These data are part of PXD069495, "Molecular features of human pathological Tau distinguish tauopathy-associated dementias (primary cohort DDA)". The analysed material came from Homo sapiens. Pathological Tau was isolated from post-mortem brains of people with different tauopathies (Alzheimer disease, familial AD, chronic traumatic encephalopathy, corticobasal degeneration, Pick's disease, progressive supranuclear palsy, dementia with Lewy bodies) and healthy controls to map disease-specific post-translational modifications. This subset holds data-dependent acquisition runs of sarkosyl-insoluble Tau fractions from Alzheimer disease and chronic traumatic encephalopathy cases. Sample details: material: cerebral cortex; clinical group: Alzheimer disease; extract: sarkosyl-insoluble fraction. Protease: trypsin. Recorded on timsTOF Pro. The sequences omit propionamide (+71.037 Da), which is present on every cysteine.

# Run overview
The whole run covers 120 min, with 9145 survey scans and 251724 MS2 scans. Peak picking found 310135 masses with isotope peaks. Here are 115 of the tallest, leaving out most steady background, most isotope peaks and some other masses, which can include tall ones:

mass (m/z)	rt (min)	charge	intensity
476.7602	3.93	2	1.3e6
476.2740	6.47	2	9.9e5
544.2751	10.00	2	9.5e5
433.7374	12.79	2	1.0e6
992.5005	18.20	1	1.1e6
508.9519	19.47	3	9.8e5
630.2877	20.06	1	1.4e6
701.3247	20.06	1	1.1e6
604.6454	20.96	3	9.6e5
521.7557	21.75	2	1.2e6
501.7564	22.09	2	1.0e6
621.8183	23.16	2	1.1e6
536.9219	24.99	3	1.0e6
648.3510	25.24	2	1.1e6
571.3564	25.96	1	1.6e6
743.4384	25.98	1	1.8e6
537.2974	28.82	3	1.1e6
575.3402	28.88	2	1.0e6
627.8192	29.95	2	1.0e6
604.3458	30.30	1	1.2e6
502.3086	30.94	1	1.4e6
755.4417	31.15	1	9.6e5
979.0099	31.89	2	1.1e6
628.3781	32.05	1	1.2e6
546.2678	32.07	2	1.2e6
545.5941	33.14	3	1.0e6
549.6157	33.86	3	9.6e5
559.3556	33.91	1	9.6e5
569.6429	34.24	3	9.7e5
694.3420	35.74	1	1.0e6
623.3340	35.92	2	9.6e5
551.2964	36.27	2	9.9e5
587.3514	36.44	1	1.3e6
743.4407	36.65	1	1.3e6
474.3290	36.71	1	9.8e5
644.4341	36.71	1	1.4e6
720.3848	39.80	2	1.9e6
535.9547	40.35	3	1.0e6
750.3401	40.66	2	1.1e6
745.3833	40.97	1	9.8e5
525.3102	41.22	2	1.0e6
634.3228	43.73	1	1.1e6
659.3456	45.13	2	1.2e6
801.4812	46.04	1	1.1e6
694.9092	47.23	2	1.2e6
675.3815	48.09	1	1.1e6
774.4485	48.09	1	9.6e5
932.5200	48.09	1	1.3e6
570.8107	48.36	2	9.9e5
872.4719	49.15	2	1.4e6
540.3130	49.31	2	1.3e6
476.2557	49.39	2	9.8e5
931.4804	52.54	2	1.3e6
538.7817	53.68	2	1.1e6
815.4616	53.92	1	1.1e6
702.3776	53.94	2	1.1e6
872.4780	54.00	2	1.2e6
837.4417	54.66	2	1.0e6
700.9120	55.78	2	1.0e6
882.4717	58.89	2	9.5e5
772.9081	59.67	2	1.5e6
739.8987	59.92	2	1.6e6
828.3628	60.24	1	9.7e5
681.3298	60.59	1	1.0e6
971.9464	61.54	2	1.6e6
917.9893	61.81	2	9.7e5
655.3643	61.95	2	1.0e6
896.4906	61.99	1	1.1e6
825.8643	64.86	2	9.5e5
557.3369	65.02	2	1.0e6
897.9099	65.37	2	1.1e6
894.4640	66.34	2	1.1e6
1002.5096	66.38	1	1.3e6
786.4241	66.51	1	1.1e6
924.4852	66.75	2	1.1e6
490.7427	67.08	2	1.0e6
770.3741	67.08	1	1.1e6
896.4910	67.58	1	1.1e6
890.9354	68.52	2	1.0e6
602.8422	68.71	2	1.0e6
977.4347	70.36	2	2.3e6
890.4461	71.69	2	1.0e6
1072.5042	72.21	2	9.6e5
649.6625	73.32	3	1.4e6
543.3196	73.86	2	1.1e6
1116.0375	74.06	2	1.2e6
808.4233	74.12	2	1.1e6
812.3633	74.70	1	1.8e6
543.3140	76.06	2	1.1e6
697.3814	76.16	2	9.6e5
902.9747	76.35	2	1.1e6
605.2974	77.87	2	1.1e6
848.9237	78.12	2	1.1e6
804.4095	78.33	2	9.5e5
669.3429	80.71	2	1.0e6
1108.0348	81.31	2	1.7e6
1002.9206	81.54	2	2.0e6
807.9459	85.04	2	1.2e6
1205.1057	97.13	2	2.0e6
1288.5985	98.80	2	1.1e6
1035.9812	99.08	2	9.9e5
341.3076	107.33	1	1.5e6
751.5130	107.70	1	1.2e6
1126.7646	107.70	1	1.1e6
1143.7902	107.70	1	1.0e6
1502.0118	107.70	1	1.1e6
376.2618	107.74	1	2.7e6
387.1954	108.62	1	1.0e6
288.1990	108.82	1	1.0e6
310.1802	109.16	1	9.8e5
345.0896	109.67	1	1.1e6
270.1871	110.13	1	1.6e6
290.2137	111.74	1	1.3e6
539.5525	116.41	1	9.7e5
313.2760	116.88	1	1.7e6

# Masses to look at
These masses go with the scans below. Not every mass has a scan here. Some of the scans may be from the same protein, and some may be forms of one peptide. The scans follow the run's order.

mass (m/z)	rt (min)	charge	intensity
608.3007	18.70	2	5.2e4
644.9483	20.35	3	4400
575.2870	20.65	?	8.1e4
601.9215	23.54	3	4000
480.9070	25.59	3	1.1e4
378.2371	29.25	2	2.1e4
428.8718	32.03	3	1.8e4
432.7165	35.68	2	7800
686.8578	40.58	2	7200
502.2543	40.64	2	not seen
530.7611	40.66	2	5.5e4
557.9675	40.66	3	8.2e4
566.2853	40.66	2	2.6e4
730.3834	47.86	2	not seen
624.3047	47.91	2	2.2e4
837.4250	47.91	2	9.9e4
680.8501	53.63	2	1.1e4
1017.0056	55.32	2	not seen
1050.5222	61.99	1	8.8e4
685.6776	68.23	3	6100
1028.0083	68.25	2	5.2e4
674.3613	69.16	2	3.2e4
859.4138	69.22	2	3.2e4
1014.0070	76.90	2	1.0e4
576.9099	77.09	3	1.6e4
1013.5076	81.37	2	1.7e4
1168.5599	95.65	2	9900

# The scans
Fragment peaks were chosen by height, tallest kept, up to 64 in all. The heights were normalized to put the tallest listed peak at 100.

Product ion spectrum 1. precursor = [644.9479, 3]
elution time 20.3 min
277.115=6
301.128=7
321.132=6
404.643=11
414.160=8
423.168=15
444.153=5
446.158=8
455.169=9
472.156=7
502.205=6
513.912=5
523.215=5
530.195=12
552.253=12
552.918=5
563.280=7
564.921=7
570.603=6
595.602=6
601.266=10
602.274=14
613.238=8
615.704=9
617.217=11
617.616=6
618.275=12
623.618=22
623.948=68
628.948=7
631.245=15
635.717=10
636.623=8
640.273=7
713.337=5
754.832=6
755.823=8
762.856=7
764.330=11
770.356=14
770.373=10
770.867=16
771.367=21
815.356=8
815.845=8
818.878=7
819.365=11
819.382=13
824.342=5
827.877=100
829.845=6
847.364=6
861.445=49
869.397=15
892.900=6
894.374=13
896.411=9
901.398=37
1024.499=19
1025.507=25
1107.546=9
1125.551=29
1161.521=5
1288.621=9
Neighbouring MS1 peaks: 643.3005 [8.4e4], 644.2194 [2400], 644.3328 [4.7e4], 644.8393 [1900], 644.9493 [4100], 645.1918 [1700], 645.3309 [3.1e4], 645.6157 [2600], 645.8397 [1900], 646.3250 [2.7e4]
Peak identities:
861.45,y_7
1024.50,y_8
1125.55,y_9
563.28,y_9²⁺
1288.62,y_10
713.34,y_11²⁺
770.36,y_13²⁺
513.91,y_13³⁺
827.88,y_14²⁺
552.25,y_14³⁺
901.40,y_15²⁺
601.27,y_15³⁺
404.64,b_7²⁺
455.17,b_8²⁺
1107.55,y_9-H2O
818.88,y_14-H2O²⁺
819.37,y_14-NH3²⁺
869.40,y_15-CH4SO²⁺
444.15,b_5-CH4SO
446.16,b_8-H2O²⁺
635.72,b_11-H2O²⁺
819.38,y_14-H2O²⁺ M+1
Suggested sequence: MM[Oxidation]N[Deamidated]GGHYTYSENRVEK (85%) / M[Oxidation]MN[Deamidated]GGHYTYSENRVEK (10%)
The fragments leave the site open.
Protein: Parkinson disease protein 7 (PARK7, Q99497)

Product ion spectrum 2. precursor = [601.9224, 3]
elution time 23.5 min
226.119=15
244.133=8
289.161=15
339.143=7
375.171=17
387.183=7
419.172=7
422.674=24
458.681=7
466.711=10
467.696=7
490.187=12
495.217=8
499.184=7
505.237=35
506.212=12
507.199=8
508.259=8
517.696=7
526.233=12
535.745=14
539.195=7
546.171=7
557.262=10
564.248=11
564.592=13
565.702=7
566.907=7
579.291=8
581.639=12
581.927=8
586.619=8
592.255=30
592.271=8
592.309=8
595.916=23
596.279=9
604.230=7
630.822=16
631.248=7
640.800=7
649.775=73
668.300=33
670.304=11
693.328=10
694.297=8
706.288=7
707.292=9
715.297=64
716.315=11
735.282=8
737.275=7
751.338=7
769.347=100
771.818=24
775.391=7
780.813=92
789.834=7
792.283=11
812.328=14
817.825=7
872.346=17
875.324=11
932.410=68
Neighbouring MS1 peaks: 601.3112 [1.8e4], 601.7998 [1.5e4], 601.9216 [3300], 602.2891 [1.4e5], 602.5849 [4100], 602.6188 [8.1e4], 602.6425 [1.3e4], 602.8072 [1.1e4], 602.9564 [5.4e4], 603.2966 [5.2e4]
Peak identities:
289.16,y_2
505.24,y_4
668.30,y_5
769.35,y_6
932.41,y_7
466.71,y_7²⁺
592.26,y_10²⁺
649.78,y_11²⁺
715.30,y_12²⁺
780.81,y_13²⁺
244.13,b_2
375.17,b_3
506.21,b_4
735.28,b_7
872.35,b_8
751.34,y_6-H2O
526.23,y_8-H2O²⁺
706.29,y_12-H2O²⁺
771.82,y_13-H2O²⁺
226.12,b_2-H2O
707.29,a_7
595.92,prec-H2O³⁺
Suggested sequence: DKMMN[Deamidated]GGHYTYSENR (95%)
Protein: Parkinson disease protein 7 (PARK7, Q99497)

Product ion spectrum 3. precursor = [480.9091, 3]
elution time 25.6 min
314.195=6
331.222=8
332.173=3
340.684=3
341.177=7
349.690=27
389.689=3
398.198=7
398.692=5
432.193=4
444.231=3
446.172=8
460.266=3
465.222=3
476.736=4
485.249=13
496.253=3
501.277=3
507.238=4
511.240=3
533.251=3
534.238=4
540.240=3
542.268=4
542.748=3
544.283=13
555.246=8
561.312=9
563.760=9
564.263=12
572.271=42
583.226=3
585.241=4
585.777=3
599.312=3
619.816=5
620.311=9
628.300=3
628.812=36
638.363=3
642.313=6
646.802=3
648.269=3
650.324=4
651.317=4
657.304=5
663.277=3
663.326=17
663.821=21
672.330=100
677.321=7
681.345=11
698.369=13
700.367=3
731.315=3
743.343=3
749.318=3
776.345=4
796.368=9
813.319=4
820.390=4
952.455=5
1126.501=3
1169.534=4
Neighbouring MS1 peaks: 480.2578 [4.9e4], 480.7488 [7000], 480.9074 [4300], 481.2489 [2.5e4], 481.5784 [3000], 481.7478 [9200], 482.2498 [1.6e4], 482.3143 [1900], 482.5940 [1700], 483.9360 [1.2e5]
Peak identities:
331.22,y_2
460.27,y_3
561.31,y_4
698.37,y_5
349.69,y_5²⁺
485.25,y_8²⁺
572.27,y_9²⁺
628.81,y_10²⁺
672.33,y_11²⁺
743.34,b_7
314.20,y_2-NH3
544.28,y_4-NH3
681.35,y_5-NH3
340.68,y_5-H2O²⁺
341.18,y_5-NH3²⁺
796.37,y_6-NH3
398.20,y_6-H2O²⁺
398.69,y_6-NH3²⁺
952.46,y_8-NH3
476.74,y_8-NH3²⁺
1126.50,y_9-NH3
563.76,y_9-NH3²⁺
619.82,y_10-H2O²⁺
663.33,y_11-H2O²⁺
663.82,y_11-NH3²⁺
511.24,b_5-H2O
432.19,int. SLCG
444.23,int. LCGV
446.17,int. CGVD
564.26,y_9-NH3²⁺ M+1
Suggested sequence: PSLCGVDHTERR (99%)
Protein: Protein kinase C gamma type (PRKCG, P05129)

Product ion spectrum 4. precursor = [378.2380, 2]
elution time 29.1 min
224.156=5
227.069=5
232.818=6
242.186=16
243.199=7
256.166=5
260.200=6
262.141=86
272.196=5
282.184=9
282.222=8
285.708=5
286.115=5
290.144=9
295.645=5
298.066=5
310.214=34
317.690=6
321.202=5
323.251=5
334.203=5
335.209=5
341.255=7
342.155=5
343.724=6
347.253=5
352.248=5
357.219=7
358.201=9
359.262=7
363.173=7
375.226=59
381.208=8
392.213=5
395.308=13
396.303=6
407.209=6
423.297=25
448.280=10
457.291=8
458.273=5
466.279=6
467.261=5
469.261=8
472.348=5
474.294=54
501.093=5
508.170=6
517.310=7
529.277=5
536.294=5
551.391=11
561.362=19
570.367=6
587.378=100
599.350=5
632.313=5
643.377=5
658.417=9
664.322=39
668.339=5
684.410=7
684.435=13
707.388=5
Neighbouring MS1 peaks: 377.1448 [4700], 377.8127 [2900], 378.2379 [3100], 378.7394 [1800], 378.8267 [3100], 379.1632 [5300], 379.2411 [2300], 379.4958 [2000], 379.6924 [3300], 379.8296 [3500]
Peak identities:
262.14,y_2
375.23,y_3
474.29,y_4
587.38,y_5
684.44,y_6
282.18,b_3
357.22,y_3-H2O
358.20,y_3-NH3
334.20,y_6-NH3²⁺
242.19,int. LK
310.21,int. PLV
341.26,int. VLK
423.30,int. PLVL
551.39,int. PLVLK
Suggested sequence: APLVLKD (85%)
Protein: Parkinson disease protein 7 (PARK7, Q99497)

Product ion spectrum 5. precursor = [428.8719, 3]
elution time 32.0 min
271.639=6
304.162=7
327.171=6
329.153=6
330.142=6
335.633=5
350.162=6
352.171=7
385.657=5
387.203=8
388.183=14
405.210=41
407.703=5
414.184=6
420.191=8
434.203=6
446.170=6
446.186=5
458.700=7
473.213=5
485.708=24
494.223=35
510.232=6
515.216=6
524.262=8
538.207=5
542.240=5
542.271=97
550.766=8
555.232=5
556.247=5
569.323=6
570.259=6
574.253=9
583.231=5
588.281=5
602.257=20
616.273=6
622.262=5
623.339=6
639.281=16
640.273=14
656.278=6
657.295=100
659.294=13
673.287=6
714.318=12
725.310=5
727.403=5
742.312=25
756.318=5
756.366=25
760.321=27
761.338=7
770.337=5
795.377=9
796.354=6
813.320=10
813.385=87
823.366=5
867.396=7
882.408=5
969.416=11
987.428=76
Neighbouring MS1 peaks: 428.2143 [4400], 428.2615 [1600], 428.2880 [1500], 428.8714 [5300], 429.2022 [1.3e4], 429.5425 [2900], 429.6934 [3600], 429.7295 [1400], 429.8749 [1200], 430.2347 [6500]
Compared with scan 3, this peptide measures about 156.11 Da lighter. Shifted by that mass, divided by the ion's charge: that scan's y_3 to 304.16 (y_2 here), y_4 to 405.21 (y_3 here), y_5 to 542.27 (y_4 here), y_5²⁺ to 271.64 (y_4²⁺ here), y_9²⁺ to 494.22 (y_8²⁺ here).
Peak identities:
304.16,y_2
405.21,y_3
542.27,y_4
271.64,y_4²⁺
657.30,y_5
329.15,y_5²⁺
756.37,y_6
813.39,y_7
987.43,y_8
494.22,y_8²⁺
550.77,y_9²⁺
387.20,y_3-H2O
388.18,y_3-NH3
524.26,y_4-H2O
639.28,y_5-H2O
640.27,y_5-NH3
795.38,y_7-H2O
796.35,y_7-NH3
969.42,y_8-H2O
485.71,y_8-NH3²⁺
446.17,int. CGVD
Suggested sequence: PSLCGVDHTER (99%)
Protein: Protein kinase C gamma type (PRKCG, P05129)

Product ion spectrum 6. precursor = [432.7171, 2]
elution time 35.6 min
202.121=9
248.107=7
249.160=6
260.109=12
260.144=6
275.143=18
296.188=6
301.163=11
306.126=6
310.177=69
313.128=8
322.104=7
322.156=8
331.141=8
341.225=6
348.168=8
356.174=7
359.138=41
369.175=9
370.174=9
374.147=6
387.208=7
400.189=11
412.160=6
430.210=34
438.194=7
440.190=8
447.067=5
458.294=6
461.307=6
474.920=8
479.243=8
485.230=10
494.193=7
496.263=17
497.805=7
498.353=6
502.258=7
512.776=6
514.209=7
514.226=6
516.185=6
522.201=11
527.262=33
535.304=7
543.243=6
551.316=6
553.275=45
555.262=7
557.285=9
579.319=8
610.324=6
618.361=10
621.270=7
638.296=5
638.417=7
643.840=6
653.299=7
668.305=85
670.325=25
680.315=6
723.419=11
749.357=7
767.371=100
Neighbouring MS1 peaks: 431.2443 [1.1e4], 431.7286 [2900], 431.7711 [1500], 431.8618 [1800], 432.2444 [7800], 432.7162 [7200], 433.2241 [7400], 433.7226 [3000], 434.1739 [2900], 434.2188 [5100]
Peak identities:
310.18,y_2
496.26,y_3
553.28,y_4
668.31,y_5
767.37,y_6
369.18,b_4
555.26,b_5
749.36,y_6-H2O
527.26,a_5
359.14,int. DGW
522.20,int. DGWY
Suggested sequence: PVDGWYK (98%)
Protein: Protein kinase C gamma type (PRKCG, P05129)

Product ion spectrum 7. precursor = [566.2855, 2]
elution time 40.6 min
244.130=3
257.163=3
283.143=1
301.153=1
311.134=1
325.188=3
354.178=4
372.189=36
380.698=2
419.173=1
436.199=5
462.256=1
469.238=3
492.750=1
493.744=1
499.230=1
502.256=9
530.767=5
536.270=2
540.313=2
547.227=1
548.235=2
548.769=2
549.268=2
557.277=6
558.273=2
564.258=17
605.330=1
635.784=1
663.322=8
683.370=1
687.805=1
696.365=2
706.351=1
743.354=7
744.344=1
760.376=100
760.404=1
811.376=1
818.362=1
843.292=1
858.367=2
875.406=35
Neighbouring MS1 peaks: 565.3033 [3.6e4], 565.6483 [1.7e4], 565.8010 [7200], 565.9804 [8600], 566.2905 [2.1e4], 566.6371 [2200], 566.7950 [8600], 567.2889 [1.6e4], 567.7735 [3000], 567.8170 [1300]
Peak identities:
436.20,y_3
564.26,y_4
663.32,y_5
760.38,y_6
380.70,y_6²⁺
875.41,y_7
502.26,y_8²⁺
530.77,y_9²⁺
257.16,b_3
372.19,b_4
469.24,b_5
696.37,b_7
419.17,y_3-NH3
547.23,y_4-NH3
743.35,y_6-NH3
858.37,y_7-NH3
493.74,y_8-NH3²⁺
354.18,b_4-H2O
557.28,prec-H2O²⁺
244.13,int. KD
301.15,int. GKD
325.19,int. PVQ
Suggested sequence: AGKDPVQCSR (99%)
Protein: Parkinson disease protein 7 (PARK7, Q99497)

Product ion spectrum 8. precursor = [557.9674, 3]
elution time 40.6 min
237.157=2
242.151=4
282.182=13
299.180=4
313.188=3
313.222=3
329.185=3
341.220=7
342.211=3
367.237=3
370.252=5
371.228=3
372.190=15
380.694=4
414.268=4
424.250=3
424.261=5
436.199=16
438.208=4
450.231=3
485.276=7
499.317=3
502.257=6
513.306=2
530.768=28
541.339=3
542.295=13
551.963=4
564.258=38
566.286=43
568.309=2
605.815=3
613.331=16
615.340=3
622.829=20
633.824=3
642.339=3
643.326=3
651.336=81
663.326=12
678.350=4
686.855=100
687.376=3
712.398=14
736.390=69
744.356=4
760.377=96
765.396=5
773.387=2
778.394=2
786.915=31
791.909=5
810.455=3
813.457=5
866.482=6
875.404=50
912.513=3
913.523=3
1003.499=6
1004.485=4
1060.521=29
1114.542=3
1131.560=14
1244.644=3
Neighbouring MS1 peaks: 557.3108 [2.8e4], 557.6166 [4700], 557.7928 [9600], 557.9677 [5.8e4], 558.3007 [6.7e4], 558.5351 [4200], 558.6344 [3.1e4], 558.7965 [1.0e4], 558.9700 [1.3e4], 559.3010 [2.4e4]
Compared with scan 7, this peptide measures about 540.32 Da heavier. The two peak together, so the shorter may have broken off the longer in the ion source. The peaks in common include that scan's y_3, y_4, y_5, y_6, y_6²⁺, y_7, y_8²⁺ and y_9²⁺. Moved by the same mass: that scan's b_4 to 912.51 (b_10 here).
Peak identities:
436.20,y_3
564.26,y_4
663.33,y_5
760.38,y_6
380.69,y_6²⁺
875.40,y_7
438.21,y_7²⁺
1003.50,y_8
502.26,y_8²⁺
1060.52,y_9
530.77,y_9²⁺
1131.56,y_10
566.29,y_10²⁺
1244.64,y_11
622.83,y_11²⁺
651.34,y_12²⁺
686.86,y_13²⁺
736.39,y_14²⁺
786.92,y_15²⁺
371.23,b_4
541.34,b_6
912.51,b_10
1114.54,y_10-NH3
642.34,y_12-H2O²⁺
678.35,y_13-NH3²⁺
778.39,y_15-NH3²⁺
282.18,b_3-H2O
551.96,prec-H2O³⁺
242.15,int. AGL
313.19,int. AGLA
329.19,int. TVAG
341.22,int. VAGL
372.19,int. AGKD
913.52,b_10 M+1
Suggested sequence: VTVAGLAGKDPVQCSR (99%)
Protein: Parkinson disease protein 7 (PARK7, Q99497)

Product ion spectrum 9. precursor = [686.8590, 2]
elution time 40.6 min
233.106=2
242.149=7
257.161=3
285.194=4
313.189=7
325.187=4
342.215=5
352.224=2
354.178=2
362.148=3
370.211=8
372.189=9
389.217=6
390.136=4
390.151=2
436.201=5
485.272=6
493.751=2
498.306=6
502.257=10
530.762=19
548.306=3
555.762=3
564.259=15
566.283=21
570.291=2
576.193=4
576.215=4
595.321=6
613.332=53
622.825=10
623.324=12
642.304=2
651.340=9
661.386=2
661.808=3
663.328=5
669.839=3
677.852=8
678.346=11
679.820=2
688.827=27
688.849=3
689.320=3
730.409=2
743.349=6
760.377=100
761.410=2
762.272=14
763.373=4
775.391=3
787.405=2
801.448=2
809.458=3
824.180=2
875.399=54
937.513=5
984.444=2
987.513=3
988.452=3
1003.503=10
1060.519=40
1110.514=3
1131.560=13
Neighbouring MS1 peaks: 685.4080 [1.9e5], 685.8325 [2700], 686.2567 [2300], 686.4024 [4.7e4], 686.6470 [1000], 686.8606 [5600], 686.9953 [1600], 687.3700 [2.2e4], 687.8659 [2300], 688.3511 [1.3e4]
Relative to scan 7, this peptide measures about 241.15 Da heavier. The peaks in common include that scan's y_3, y_4, y_5, y_6, y_7, y_8²⁺ and y_9²⁺. Shifted by that mass: that scan's b_3 to 498.31 (b_6 here), b_4 to 613.33 (b_7 here), b_7 to 937.51 (b_10 here).
Peak identities:
436.20,y_3
564.26,y_4
663.33,y_5
760.38,y_6
875.40,y_7
1003.50,y_8
502.26,y_8²⁺
1060.52,y_9
530.76,y_9²⁺
1131.56,y_10
566.28,y_10²⁺
622.83,y_11²⁺
651.34,y_12²⁺
242.15,b_3
313.19,b_4
370.21,b_5
498.31,b_6
613.33,b_7
809.46,b_9
937.51,b_10
743.35,y_6-NH3
595.32,b_7-H2O
285.19,a_4
342.22,a_5
677.85,prec-H2O²⁺
678.35,prec-NH3²⁺
257.16,int. AGK
325.19,int. PVQ
372.19,int. AGKD
623.32,y_11²⁺ M+1
Suggested sequence: AGLAGKDPVQCSR (99%)
Protein: Parkinson disease protein 7 (PARK7, Q99497)

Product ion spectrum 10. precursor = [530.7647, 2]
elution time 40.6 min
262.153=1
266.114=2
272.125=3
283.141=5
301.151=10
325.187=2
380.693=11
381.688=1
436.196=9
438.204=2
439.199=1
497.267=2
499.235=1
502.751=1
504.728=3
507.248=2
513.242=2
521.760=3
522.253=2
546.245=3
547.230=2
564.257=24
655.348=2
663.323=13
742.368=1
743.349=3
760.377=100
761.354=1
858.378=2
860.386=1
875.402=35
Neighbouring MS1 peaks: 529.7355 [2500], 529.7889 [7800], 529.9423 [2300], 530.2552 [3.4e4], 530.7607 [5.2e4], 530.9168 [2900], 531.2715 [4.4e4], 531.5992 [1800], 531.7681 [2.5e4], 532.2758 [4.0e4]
Relative to scan 7, this peptide measures about 71.04 Da lighter. The two peak together, so the shorter may have broken off the longer in the ion source. Recurring here: scan 7's y_3, y_4, y_5, y_6, y_6²⁺ and y_7. Shifted by that mass: that scan's b_4 to 301.15 (b_3 here).
Peak identities:
262.15,y_2
436.20,y_3
564.26,y_4
663.32,y_5
760.38,y_6
380.69,y_6²⁺
875.40,y_7
438.20,y_7²⁺
301.15,b_3
497.27,b_5
546.25,y_4-H2O
547.23,y_4-NH3
742.37,y_6-H2O
743.35,y_6-NH3
858.38,y_7-NH3
283.14,b_3-H2O
521.76,prec-H2O²⁺
522.25,prec-NH3²⁺
325.19,int. PVQ
499.24,int. PVQC
Suggested sequence: GKDPVQCSR (99%)
Protein: Parkinson disease protein 7 (PARK7, Q99497)

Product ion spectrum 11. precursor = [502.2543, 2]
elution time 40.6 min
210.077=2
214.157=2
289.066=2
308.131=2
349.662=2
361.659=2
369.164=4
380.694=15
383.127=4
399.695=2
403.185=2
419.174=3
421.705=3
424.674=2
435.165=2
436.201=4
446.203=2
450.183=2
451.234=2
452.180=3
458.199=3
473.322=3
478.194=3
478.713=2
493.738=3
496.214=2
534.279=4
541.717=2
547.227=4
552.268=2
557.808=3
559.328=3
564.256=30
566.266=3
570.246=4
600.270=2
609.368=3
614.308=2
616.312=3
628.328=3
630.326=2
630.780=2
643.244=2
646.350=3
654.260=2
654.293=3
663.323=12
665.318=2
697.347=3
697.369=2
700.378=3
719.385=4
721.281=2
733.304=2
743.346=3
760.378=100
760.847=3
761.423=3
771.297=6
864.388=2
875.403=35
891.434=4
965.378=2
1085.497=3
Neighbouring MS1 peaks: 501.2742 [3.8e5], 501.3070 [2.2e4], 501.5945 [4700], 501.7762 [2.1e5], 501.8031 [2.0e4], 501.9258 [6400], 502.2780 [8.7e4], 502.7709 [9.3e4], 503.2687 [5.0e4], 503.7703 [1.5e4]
Against scan 10, the neutral mass is about 57.02 Da lighter. The peaks in common include scan 10's y_3, y_4, y_5, y_6, y_6²⁺ and y_7.
Peak identities:
436.20,y_3
564.26,y_4
663.32,y_5
760.38,y_6
380.69,y_6²⁺
875.40,y_7
419.17,y_3-NH3
547.23,y_4-NH3
743.35,y_6-NH3
493.74,prec-NH3²⁺
Suggested sequence: KDPVQCSR (99%)
Protein: Parkinson disease protein 7 (PARK7, Q99497)

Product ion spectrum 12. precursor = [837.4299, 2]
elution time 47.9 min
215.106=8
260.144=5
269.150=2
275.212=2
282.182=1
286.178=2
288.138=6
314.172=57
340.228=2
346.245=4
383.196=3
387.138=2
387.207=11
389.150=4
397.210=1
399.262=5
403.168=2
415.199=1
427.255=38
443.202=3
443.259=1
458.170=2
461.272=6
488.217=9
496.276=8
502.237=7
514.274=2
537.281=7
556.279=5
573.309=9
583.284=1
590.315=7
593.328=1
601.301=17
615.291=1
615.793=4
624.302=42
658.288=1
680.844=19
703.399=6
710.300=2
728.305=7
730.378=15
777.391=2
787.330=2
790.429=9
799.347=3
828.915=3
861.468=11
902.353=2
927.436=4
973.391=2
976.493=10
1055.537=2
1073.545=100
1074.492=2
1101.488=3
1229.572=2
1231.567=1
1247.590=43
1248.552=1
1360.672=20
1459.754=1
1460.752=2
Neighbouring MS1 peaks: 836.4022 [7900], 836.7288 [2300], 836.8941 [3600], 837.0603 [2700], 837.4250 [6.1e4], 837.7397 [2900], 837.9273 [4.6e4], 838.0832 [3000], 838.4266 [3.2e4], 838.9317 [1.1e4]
Peak identities:
275.21,y_2
346.25,y_3
461.27,y_4
590.32,y_5
703.40,y_6
790.43,y_7
861.47,y_8
976.49,y_9
1073.55,y_10
537.28,y_10²⁺
1247.59,y_11
624.30,y_11²⁺
1360.67,y_12
680.84,y_12²⁺
1459.75,y_13
730.38,y_13²⁺
215.11,b_2
314.17,b_3
427.26,b_4
601.30,b_5
443.26,y_4-H2O
387.21,y_7-NH3²⁺
1055.54,y_10-H2O
1229.57,y_11-H2O
615.29,y_11-H2O²⁺
615.79,y_11-NH3²⁺
583.28,b_5-H2O
286.18,a_3
399.26,a_4
573.31,a_5
828.92,prec-NH3²⁺
260.14,int. IC-CO
288.14,int. IC
458.17,int. CPDA
Suggested sequence: DVVICPDASLEDAKK (99%)
Protein: Parkinson disease protein 7 (PARK7, Q99497)

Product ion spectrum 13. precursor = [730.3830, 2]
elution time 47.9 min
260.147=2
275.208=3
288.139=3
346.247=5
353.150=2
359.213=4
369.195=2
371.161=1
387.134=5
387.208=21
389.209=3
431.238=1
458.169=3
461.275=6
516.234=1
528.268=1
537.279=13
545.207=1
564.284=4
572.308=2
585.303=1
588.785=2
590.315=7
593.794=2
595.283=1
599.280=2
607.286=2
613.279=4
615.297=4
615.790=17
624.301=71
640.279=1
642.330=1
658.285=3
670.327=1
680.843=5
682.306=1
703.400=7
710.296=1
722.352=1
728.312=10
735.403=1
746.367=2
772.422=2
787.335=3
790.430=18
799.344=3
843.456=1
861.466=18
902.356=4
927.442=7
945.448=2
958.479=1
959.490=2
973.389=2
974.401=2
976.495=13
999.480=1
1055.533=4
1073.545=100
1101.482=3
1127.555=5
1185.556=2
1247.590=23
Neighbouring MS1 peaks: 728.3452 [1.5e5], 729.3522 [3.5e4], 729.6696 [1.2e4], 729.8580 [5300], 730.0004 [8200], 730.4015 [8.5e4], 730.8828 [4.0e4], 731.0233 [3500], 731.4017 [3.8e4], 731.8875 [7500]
Against scan 12, the neutral mass is about 214.09 Da lighter. Recurring here: that scan's y_7, y_8, y_9, y_10, y_10²⁺, y_11, y_11²⁺ and y_12²⁺. Moved by the same mass: scan 12's b_5 to 387.21 (b_3 here).
Peak identities:
275.21,y_2
346.25,y_3
461.28,y_4
590.32,y_5
703.40,y_6
790.43,y_7
861.47,y_8
431.24,y_8²⁺
976.50,y_9
1073.55,y_10
537.28,y_10²⁺
1247.59,y_11
624.30,y_11²⁺
680.84,y_12²⁺
387.21,b_3
599.28,b_5
670.33,b_6
999.48,b_9
1185.56,b_11
572.31,y_5-H2O
772.42,y_7-H2O
843.46,y_8-H2O
958.48,y_9-H2O
1055.53,y_10-H2O
528.27,y_10-H2O²⁺
615.30,y_11-H2O²⁺
615.79,y_11-NH3²⁺
369.20,b_3-H2O
359.21,a_3
642.33,a_6
288.14,int. IC
387.13,int. CPD
458.17,int. CPDA
613.28,int. PDASLE
Suggested sequence: VICPDASLEDAKK (99%)
Protein: Parkinson disease protein 7 (PARK7, Q99497)

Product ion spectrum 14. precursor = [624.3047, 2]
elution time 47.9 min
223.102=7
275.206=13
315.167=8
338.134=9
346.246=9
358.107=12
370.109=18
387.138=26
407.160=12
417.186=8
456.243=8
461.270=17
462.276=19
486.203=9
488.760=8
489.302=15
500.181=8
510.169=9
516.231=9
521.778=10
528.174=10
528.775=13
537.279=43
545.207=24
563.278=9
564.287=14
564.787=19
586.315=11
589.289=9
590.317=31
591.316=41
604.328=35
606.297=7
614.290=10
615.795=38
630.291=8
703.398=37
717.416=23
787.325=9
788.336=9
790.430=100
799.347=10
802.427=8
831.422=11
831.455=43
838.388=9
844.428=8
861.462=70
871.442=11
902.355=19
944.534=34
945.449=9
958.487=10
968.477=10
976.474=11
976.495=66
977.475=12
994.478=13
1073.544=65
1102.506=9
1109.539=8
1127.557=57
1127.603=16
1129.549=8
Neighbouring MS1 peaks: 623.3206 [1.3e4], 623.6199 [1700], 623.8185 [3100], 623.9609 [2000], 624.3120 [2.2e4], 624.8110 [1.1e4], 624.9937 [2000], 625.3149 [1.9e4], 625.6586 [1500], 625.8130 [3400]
Against scan 13, this peptide measures about 212.16 Da lighter. The peaks in common include scan 13's y_4, y_5, y_6, y_7, y_8, y_9, y_10 and y_10²⁺. Moved by the same mass: that scan's b_9 to 787.33 (b_7 here).
Peak identities:
275.21,y_2
346.25,y_3
461.27,y_4
590.32,y_5
703.40,y_6
790.43,y_7
861.46,y_8
976.50,y_9
488.76,y_9²⁺
1073.54,y_10
537.28,y_10²⁺
387.14,b_3
545.21,b_5
787.33,b_7
902.36,b_8
844.43,y_8-NH3
958.49,y_9-H2O
615.80,prec-NH3²⁺
315.17,int. DAK
Suggested sequence: CPDASLEDAKK (99%)
Protein: Parkinson disease protein 7 (PARK7, Q99497)

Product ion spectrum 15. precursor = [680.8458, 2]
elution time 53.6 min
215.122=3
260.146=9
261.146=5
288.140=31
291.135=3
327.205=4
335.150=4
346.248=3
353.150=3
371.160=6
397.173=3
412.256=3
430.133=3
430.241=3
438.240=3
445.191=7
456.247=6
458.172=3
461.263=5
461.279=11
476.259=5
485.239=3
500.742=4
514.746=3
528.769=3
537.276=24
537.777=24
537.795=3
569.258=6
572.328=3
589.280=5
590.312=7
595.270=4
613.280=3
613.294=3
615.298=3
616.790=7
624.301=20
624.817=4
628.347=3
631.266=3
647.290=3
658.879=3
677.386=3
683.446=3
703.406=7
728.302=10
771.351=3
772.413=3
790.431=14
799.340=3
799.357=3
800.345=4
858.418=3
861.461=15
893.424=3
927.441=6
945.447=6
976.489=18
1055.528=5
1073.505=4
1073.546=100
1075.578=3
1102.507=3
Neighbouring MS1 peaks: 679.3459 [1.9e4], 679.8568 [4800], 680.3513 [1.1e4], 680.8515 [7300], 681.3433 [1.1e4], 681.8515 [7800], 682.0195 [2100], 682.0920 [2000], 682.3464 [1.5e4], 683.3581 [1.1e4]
Relative to scan 13, this peptide measures about 99.07 Da lighter. The peaks in common include that scan's y_5, y_6, y_7, y_8, y_9, y_10, y_10²⁺ and y_11²⁺. Shifted by that mass: scan 13's b_3 to 288.14 (b_2 here).
Peak identities:
346.25,y_3
461.28,y_4
590.31,y_5
703.41,y_6
790.43,y_7
861.46,y_8
976.49,y_9
1073.55,y_10
537.28,y_10²⁺
624.30,y_11²⁺
288.14,b_2
772.41,y_7-H2O
1055.53,y_10-H2O
528.77,y_10-NH3²⁺
615.30,y_11-H2O²⁺
260.15,a_2
445.19,int. SLED
458.17,int. CPDA
613.28,int. PDASLE
537.78,y_10²⁺ M+1
Suggested sequence: ICPDASLEDAKK (99%)
Protein: Parkinson disease protein 7 (PARK7, Q99497)

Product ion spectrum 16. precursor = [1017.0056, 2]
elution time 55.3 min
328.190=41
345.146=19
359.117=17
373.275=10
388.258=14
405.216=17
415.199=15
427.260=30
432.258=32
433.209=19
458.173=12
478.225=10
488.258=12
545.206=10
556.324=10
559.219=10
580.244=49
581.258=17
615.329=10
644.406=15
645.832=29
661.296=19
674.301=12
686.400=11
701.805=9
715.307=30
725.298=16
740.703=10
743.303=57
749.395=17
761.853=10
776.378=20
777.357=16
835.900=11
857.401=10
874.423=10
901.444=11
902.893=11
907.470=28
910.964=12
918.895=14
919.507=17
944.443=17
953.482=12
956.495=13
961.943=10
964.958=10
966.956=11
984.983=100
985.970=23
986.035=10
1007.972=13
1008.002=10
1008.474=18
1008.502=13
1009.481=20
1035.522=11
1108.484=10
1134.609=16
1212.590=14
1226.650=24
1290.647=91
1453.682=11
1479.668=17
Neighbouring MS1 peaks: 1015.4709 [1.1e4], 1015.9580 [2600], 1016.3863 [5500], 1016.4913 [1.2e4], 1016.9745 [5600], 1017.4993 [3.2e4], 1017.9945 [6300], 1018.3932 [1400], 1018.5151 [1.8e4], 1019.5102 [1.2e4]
Peak identities:
432.26,y_3
644.41,y_5
919.51,y_7
328.19,b_3
427.26,b_4
901.44,y_15-NH3²⁺
1008.00,prec-H2O²⁺
1008.47,prec-NH3²⁺
1008.50,prec-H2O²⁺ M+1
Suggested sequence: DVIVQDDDVDCTLVEKR (90%)
Protein: Protein kinase C gamma type (PRKCG, P05129)
Probable second peptide in the scan: TPSFM[Oxidation]YPQGTASSQM[Oxidation]VLR/2 at m/z 1016.98, with b_4 433.21, b_5 580.24, y_6 749.40, y_8 907.47, y_12 1290.65

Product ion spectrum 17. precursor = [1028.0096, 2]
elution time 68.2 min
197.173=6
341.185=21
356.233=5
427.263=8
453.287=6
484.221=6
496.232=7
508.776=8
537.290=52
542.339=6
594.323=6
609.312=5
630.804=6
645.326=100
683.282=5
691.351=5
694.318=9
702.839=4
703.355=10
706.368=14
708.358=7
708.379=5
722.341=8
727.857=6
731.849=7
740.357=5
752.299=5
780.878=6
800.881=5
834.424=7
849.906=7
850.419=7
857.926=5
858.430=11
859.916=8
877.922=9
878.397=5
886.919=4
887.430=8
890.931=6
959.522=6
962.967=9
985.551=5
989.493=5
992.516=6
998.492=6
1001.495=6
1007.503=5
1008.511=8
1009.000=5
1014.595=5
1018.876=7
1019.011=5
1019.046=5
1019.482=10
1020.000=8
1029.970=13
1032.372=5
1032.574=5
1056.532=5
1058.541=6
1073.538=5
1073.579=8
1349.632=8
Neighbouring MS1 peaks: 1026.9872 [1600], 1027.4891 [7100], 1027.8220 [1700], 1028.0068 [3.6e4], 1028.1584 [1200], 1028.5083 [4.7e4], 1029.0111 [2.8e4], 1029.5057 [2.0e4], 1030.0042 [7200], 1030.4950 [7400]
Peak identities:
496.23,y_3
609.31,y_4
706.37,y_5
959.52,y_7
1073.58,y_9
645.33,y_11²⁺
702.84,y_12²⁺
780.88,y_14²⁺
857.93,y_16²⁺
341.19,b_4
594.32,b_7
1349.63,b_15
1056.53,y_9-NH3
694.32,y_12-NH3²⁺
722.34,y_13-H2O²⁺
800.88,y_15-NH3²⁺
877.92,y_17-NH3²⁺
962.97,y_19-NH3²⁺
1019.01,prec-H2O²⁺
1019.48,prec-NH3²⁺
Suggested sequence: [Acetyl]-AGLGPGVGDSEGGPRPLFCR (99%)
Protein: Protein kinase C gamma type (PRKCG, P05129)

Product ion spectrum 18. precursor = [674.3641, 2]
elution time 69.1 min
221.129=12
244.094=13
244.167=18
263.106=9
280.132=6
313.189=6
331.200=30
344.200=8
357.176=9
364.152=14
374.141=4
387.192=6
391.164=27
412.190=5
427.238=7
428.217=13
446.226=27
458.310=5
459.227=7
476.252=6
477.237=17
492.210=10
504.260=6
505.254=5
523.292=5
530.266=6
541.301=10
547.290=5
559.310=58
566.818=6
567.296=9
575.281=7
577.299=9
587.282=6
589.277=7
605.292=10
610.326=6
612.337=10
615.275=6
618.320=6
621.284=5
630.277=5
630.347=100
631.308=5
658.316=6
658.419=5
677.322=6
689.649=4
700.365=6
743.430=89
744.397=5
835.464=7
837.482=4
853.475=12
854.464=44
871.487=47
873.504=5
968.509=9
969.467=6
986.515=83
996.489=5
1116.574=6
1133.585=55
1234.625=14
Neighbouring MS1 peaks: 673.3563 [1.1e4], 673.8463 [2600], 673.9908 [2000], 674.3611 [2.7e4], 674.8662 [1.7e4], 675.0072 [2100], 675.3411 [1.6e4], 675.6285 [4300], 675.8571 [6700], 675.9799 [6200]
Peak identities:
244.17,y_2
331.20,y_3
446.23,y_4
559.31,y_5
630.35,y_6
743.43,y_7
871.49,y_8
986.52,y_9
1133.59,y_10
567.30,y_10²⁺
1234.63,y_11
477.24,b_4
605.29,b_5
313.19,y_3-H2O
428.22,y_4-H2O
541.30,y_5-H2O
612.34,y_6-H2O
853.48,y_8-H2O
854.46,y_8-NH3
427.24,y_8-H2O²⁺
968.51,y_9-H2O
1116.57,y_10-NH3
344.20,b_3-H2O
459.23,b_4-H2O
587.28,b_5-H2O
700.37,b_6-H2O
577.30,a_5
244.09,int. DQ
357.18,int. DQL
364.15,int. TFD
391.16,int. FDQ
492.21,int. TFDQ
Suggested sequence: LTFDQLALDSPK (99%)
Protein: Large ribosomal subunit protein eL18 (RPL18, Q07020)

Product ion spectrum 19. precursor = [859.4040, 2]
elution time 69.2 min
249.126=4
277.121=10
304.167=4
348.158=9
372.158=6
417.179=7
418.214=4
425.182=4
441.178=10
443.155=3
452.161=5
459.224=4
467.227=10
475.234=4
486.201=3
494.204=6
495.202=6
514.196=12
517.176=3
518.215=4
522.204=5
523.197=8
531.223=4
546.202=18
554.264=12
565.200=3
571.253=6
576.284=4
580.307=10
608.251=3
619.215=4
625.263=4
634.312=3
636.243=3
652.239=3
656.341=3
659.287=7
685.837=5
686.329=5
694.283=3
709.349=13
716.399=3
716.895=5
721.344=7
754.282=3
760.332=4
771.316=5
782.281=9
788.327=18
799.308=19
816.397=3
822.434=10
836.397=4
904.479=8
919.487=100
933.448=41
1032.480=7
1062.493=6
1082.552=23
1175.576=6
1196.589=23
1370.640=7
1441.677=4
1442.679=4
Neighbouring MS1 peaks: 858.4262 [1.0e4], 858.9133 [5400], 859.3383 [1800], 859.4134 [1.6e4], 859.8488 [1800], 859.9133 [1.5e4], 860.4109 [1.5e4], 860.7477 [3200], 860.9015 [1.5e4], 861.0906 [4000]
Peak identities:
304.17,y_2
467.23,y_3
580.31,y_4
709.35,y_5
822.43,y_6
919.49,y_7
1082.55,y_8
1196.59,y_9
1370.64,y_10
1441.68,y_11
721.34,y_11²⁺
277.12,b_2
348.16,b_3
522.20,b_4
636.24,b_5
799.31,b_6
619.22,b_5-NH3
782.28,b_6-NH3
249.13,a_2
494.20,a_4
608.25,a_5
771.32,a_6
452.16,int. CNY
523.20,int. ACNY
1442.68,y_11 M+1
Suggested sequence: FEACNYPLELYER (99%)
Protein: Protein kinase C gamma type (PRKCG, P05129)

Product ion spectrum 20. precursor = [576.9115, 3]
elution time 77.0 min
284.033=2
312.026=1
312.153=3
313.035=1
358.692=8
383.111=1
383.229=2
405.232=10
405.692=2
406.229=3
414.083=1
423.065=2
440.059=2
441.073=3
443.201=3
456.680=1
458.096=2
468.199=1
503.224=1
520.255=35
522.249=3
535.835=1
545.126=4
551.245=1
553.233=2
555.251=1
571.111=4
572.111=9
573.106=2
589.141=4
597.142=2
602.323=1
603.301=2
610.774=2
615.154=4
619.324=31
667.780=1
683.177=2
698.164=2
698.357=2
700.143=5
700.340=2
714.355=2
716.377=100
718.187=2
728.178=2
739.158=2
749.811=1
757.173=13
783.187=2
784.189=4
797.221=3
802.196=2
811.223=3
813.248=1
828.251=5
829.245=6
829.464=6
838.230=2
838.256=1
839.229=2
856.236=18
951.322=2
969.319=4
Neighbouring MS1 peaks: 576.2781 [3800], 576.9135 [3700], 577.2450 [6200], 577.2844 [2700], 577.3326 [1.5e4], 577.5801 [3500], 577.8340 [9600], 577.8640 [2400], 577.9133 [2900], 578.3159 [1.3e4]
Peak identities:
405.23,y_3
520.26,y_4
619.32,y_5
716.38,y_6
358.69,y_6²⁺
829.46,y_7
440.06,b_4
571.11,b_5
700.14,b_6
503.22,y_4-NH3
698.36,y_6-H2O
406.23,y_7-H2O²⁺
783.19,b_7-H2O
312.15,int. PVD
Suggested sequence: GAEEMETVIPVDVMR and an iron(III) ion in place of three protons (+52.911 Da), position not fixed by the fragments (90%)
Protein: Parkinson disease protein 7 (PARK7, Q99497)

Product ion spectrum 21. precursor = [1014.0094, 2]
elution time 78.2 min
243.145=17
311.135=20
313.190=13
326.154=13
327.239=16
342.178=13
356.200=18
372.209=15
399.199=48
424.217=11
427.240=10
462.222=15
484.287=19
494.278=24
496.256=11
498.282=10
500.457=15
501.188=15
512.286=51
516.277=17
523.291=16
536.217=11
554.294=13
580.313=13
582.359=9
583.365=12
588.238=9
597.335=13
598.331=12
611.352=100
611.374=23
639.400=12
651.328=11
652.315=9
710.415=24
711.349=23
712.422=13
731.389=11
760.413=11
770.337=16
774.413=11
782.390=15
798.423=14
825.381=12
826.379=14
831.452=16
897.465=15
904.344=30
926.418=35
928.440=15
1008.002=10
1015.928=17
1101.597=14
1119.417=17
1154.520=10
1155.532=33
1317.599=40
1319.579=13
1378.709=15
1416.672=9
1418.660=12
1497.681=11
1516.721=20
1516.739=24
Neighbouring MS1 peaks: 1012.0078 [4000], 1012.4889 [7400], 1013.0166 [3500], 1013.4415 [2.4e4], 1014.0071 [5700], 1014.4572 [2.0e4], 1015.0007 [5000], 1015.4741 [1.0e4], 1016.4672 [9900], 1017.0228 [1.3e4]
Peak identities:
494.28,y_4
825.38,y_7
926.42,y_8
1154.52,y_10
1317.60,y_11
1416.67,y_12
399.20,b_5
512.29,b_6
611.35,b_7
710.42,b_8
1101.60,b_11
311.14,b_4-NH3
1516.72,b_15-NH3
484.29,a_6
342.18,int. AQAA
Suggested sequence: GAQAAIVVYDITN[Deamidated]TDTFAR (80%)
Protein: Ras-related protein Rab-5C (RAB5C, P51148), if the peptide is right

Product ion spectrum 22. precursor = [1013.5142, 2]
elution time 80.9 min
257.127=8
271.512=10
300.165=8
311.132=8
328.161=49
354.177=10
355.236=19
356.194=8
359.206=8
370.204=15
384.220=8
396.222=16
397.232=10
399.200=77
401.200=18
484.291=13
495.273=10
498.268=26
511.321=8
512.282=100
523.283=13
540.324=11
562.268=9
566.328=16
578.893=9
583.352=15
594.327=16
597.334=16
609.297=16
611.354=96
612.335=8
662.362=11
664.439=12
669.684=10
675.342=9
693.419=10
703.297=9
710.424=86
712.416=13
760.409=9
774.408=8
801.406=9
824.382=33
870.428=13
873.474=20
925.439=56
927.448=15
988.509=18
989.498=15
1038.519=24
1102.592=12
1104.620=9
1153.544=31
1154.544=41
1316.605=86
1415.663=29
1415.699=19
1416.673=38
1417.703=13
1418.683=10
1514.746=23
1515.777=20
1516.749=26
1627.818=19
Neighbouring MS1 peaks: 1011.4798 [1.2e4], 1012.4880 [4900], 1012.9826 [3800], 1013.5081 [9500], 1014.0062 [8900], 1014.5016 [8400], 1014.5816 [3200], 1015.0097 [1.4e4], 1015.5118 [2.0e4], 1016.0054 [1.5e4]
Peak identities:
609.30,y_5
824.38,y_7
925.44,y_8
1038.52,y_9
1153.54,y_10
1316.61,y_11
1415.66,y_12
1514.75,y_13
1627.82,y_14
257.13,b_3
328.16,b_4
399.20,b_5
512.28,b_6
611.35,b_7
710.42,b_8
873.47,b_9
988.51,b_10
311.13,b_4-NH3
594.33,b_7-NH3
300.17,a_4
484.29,a_6
583.35,a_7
355.24,int. AAIV
1154.54,y_10 M+1
1416.67,y_12 M+1
Suggested sequence: GAQAAIVVYDITNTDTFAR (99%)
Protein: Ras-related protein Rab-5C (RAB5C, P51148)

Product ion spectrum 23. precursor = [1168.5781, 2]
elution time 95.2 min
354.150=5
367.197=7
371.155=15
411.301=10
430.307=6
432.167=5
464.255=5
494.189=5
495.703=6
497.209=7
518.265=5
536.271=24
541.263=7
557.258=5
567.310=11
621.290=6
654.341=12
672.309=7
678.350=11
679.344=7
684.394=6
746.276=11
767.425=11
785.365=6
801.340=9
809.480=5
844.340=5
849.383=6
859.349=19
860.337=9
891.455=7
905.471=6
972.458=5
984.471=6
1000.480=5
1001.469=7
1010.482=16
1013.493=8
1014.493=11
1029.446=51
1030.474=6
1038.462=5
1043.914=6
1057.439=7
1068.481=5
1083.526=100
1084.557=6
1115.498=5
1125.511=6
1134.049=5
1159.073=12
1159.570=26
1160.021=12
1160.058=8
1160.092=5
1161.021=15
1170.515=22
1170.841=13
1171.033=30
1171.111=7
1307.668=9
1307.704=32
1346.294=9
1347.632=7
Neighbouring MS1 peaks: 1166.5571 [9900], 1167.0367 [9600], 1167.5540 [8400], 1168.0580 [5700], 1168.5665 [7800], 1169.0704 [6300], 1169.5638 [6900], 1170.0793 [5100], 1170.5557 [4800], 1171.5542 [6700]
Peak identities:
367.20,y_3
567.31,y_5
654.34,y_6
767.43,y_7
1307.70,y_12
984.47,y_18²⁺
1083.53,y_20²⁺
541.26,b_6
672.31,b_7
801.34,b_8
1029.45,b_10
1159.57,prec-H2O²⁺
1160.06,prec-NH3²⁺
371.16,int. PTGD
Suggested sequence: AVPTGDMEDLPCGLVLSSIGYK (90%)
Protein: NADPH:adrenodoxin oxidoreductase, mitochondrial (FDXR, P22570)

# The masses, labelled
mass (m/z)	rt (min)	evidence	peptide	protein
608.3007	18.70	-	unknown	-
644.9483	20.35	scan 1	MM[Oxidation]N[Deamidated]GGHYTYSENRVEK (site uncertain)	PARK7
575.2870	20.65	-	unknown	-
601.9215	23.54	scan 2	DKMMN[Deamidated]GGHYTYSENR	PARK7
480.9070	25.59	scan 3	PSLCGVDHTERR	PRKCG
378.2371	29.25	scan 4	APLVLKD	PARK7
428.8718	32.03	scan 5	PSLCGVDHTER	PRKCG
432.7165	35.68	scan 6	PVDGWYK	PRKCG
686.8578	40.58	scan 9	AGLAGKDPVQCSR	PARK7
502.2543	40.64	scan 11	KDPVQCSR	PARK7
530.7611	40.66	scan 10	GKDPVQCSR	PARK7
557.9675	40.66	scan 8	VTVAGLAGKDPVQCSR	PARK7
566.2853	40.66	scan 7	AGKDPVQCSR	PARK7
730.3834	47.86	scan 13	VICPDASLEDAKK	PARK7
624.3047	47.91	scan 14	CPDASLEDAKK	PARK7
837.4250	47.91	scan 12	DVVICPDASLEDAKK	PARK7
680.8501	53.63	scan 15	ICPDASLEDAKK	PARK7
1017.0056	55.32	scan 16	DVIVQDDDVDCTLVEKR	PRKCG
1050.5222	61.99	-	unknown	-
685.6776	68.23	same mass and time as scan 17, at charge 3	[Acetyl]-AGLGPGVGDSEGGPRPLFCR	PRKCG
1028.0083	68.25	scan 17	[Acetyl]-AGLGPGVGDSEGGPRPLFCR	PRKCG
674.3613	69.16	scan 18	LTFDQLALDSPK	RPL18
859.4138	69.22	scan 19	FEACNYPLELYER	PRKCG
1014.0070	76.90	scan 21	GAQAAIVVYDITN[Deamidated]TDTFAR (uncertain)	RAB5C, if the peptide is right
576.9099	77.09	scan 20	GAEEMETVIPVDVMR with an iron(III) ion in place of three protons (+52.911 Da); the site is not settled	PARK7
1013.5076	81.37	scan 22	GAQAAIVVYDITNTDTFAR	RAB5C
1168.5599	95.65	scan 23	AVPTGDMEDLPCGLVLSSIGYK	FDXR

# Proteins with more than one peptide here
- Scans 1, 2, 4, 7, 8, 9, 10, 11, 12, 13, 14, 15 and 20: 13 peptides of Parkinson disease protein 7 (PARK7, Q99497). These scans cover residues 13-27, 33-63, 131-148 and 183-189 of its 189 residues.
- Scans 3, 5, 6, 16, 17 and 19: 6 peptides of Protein kinase C gamma type (PRKCG, P05129). These scans cover residues 2-21, 147-158, 270-276, 302-314 and 385-401 of its 697 residues.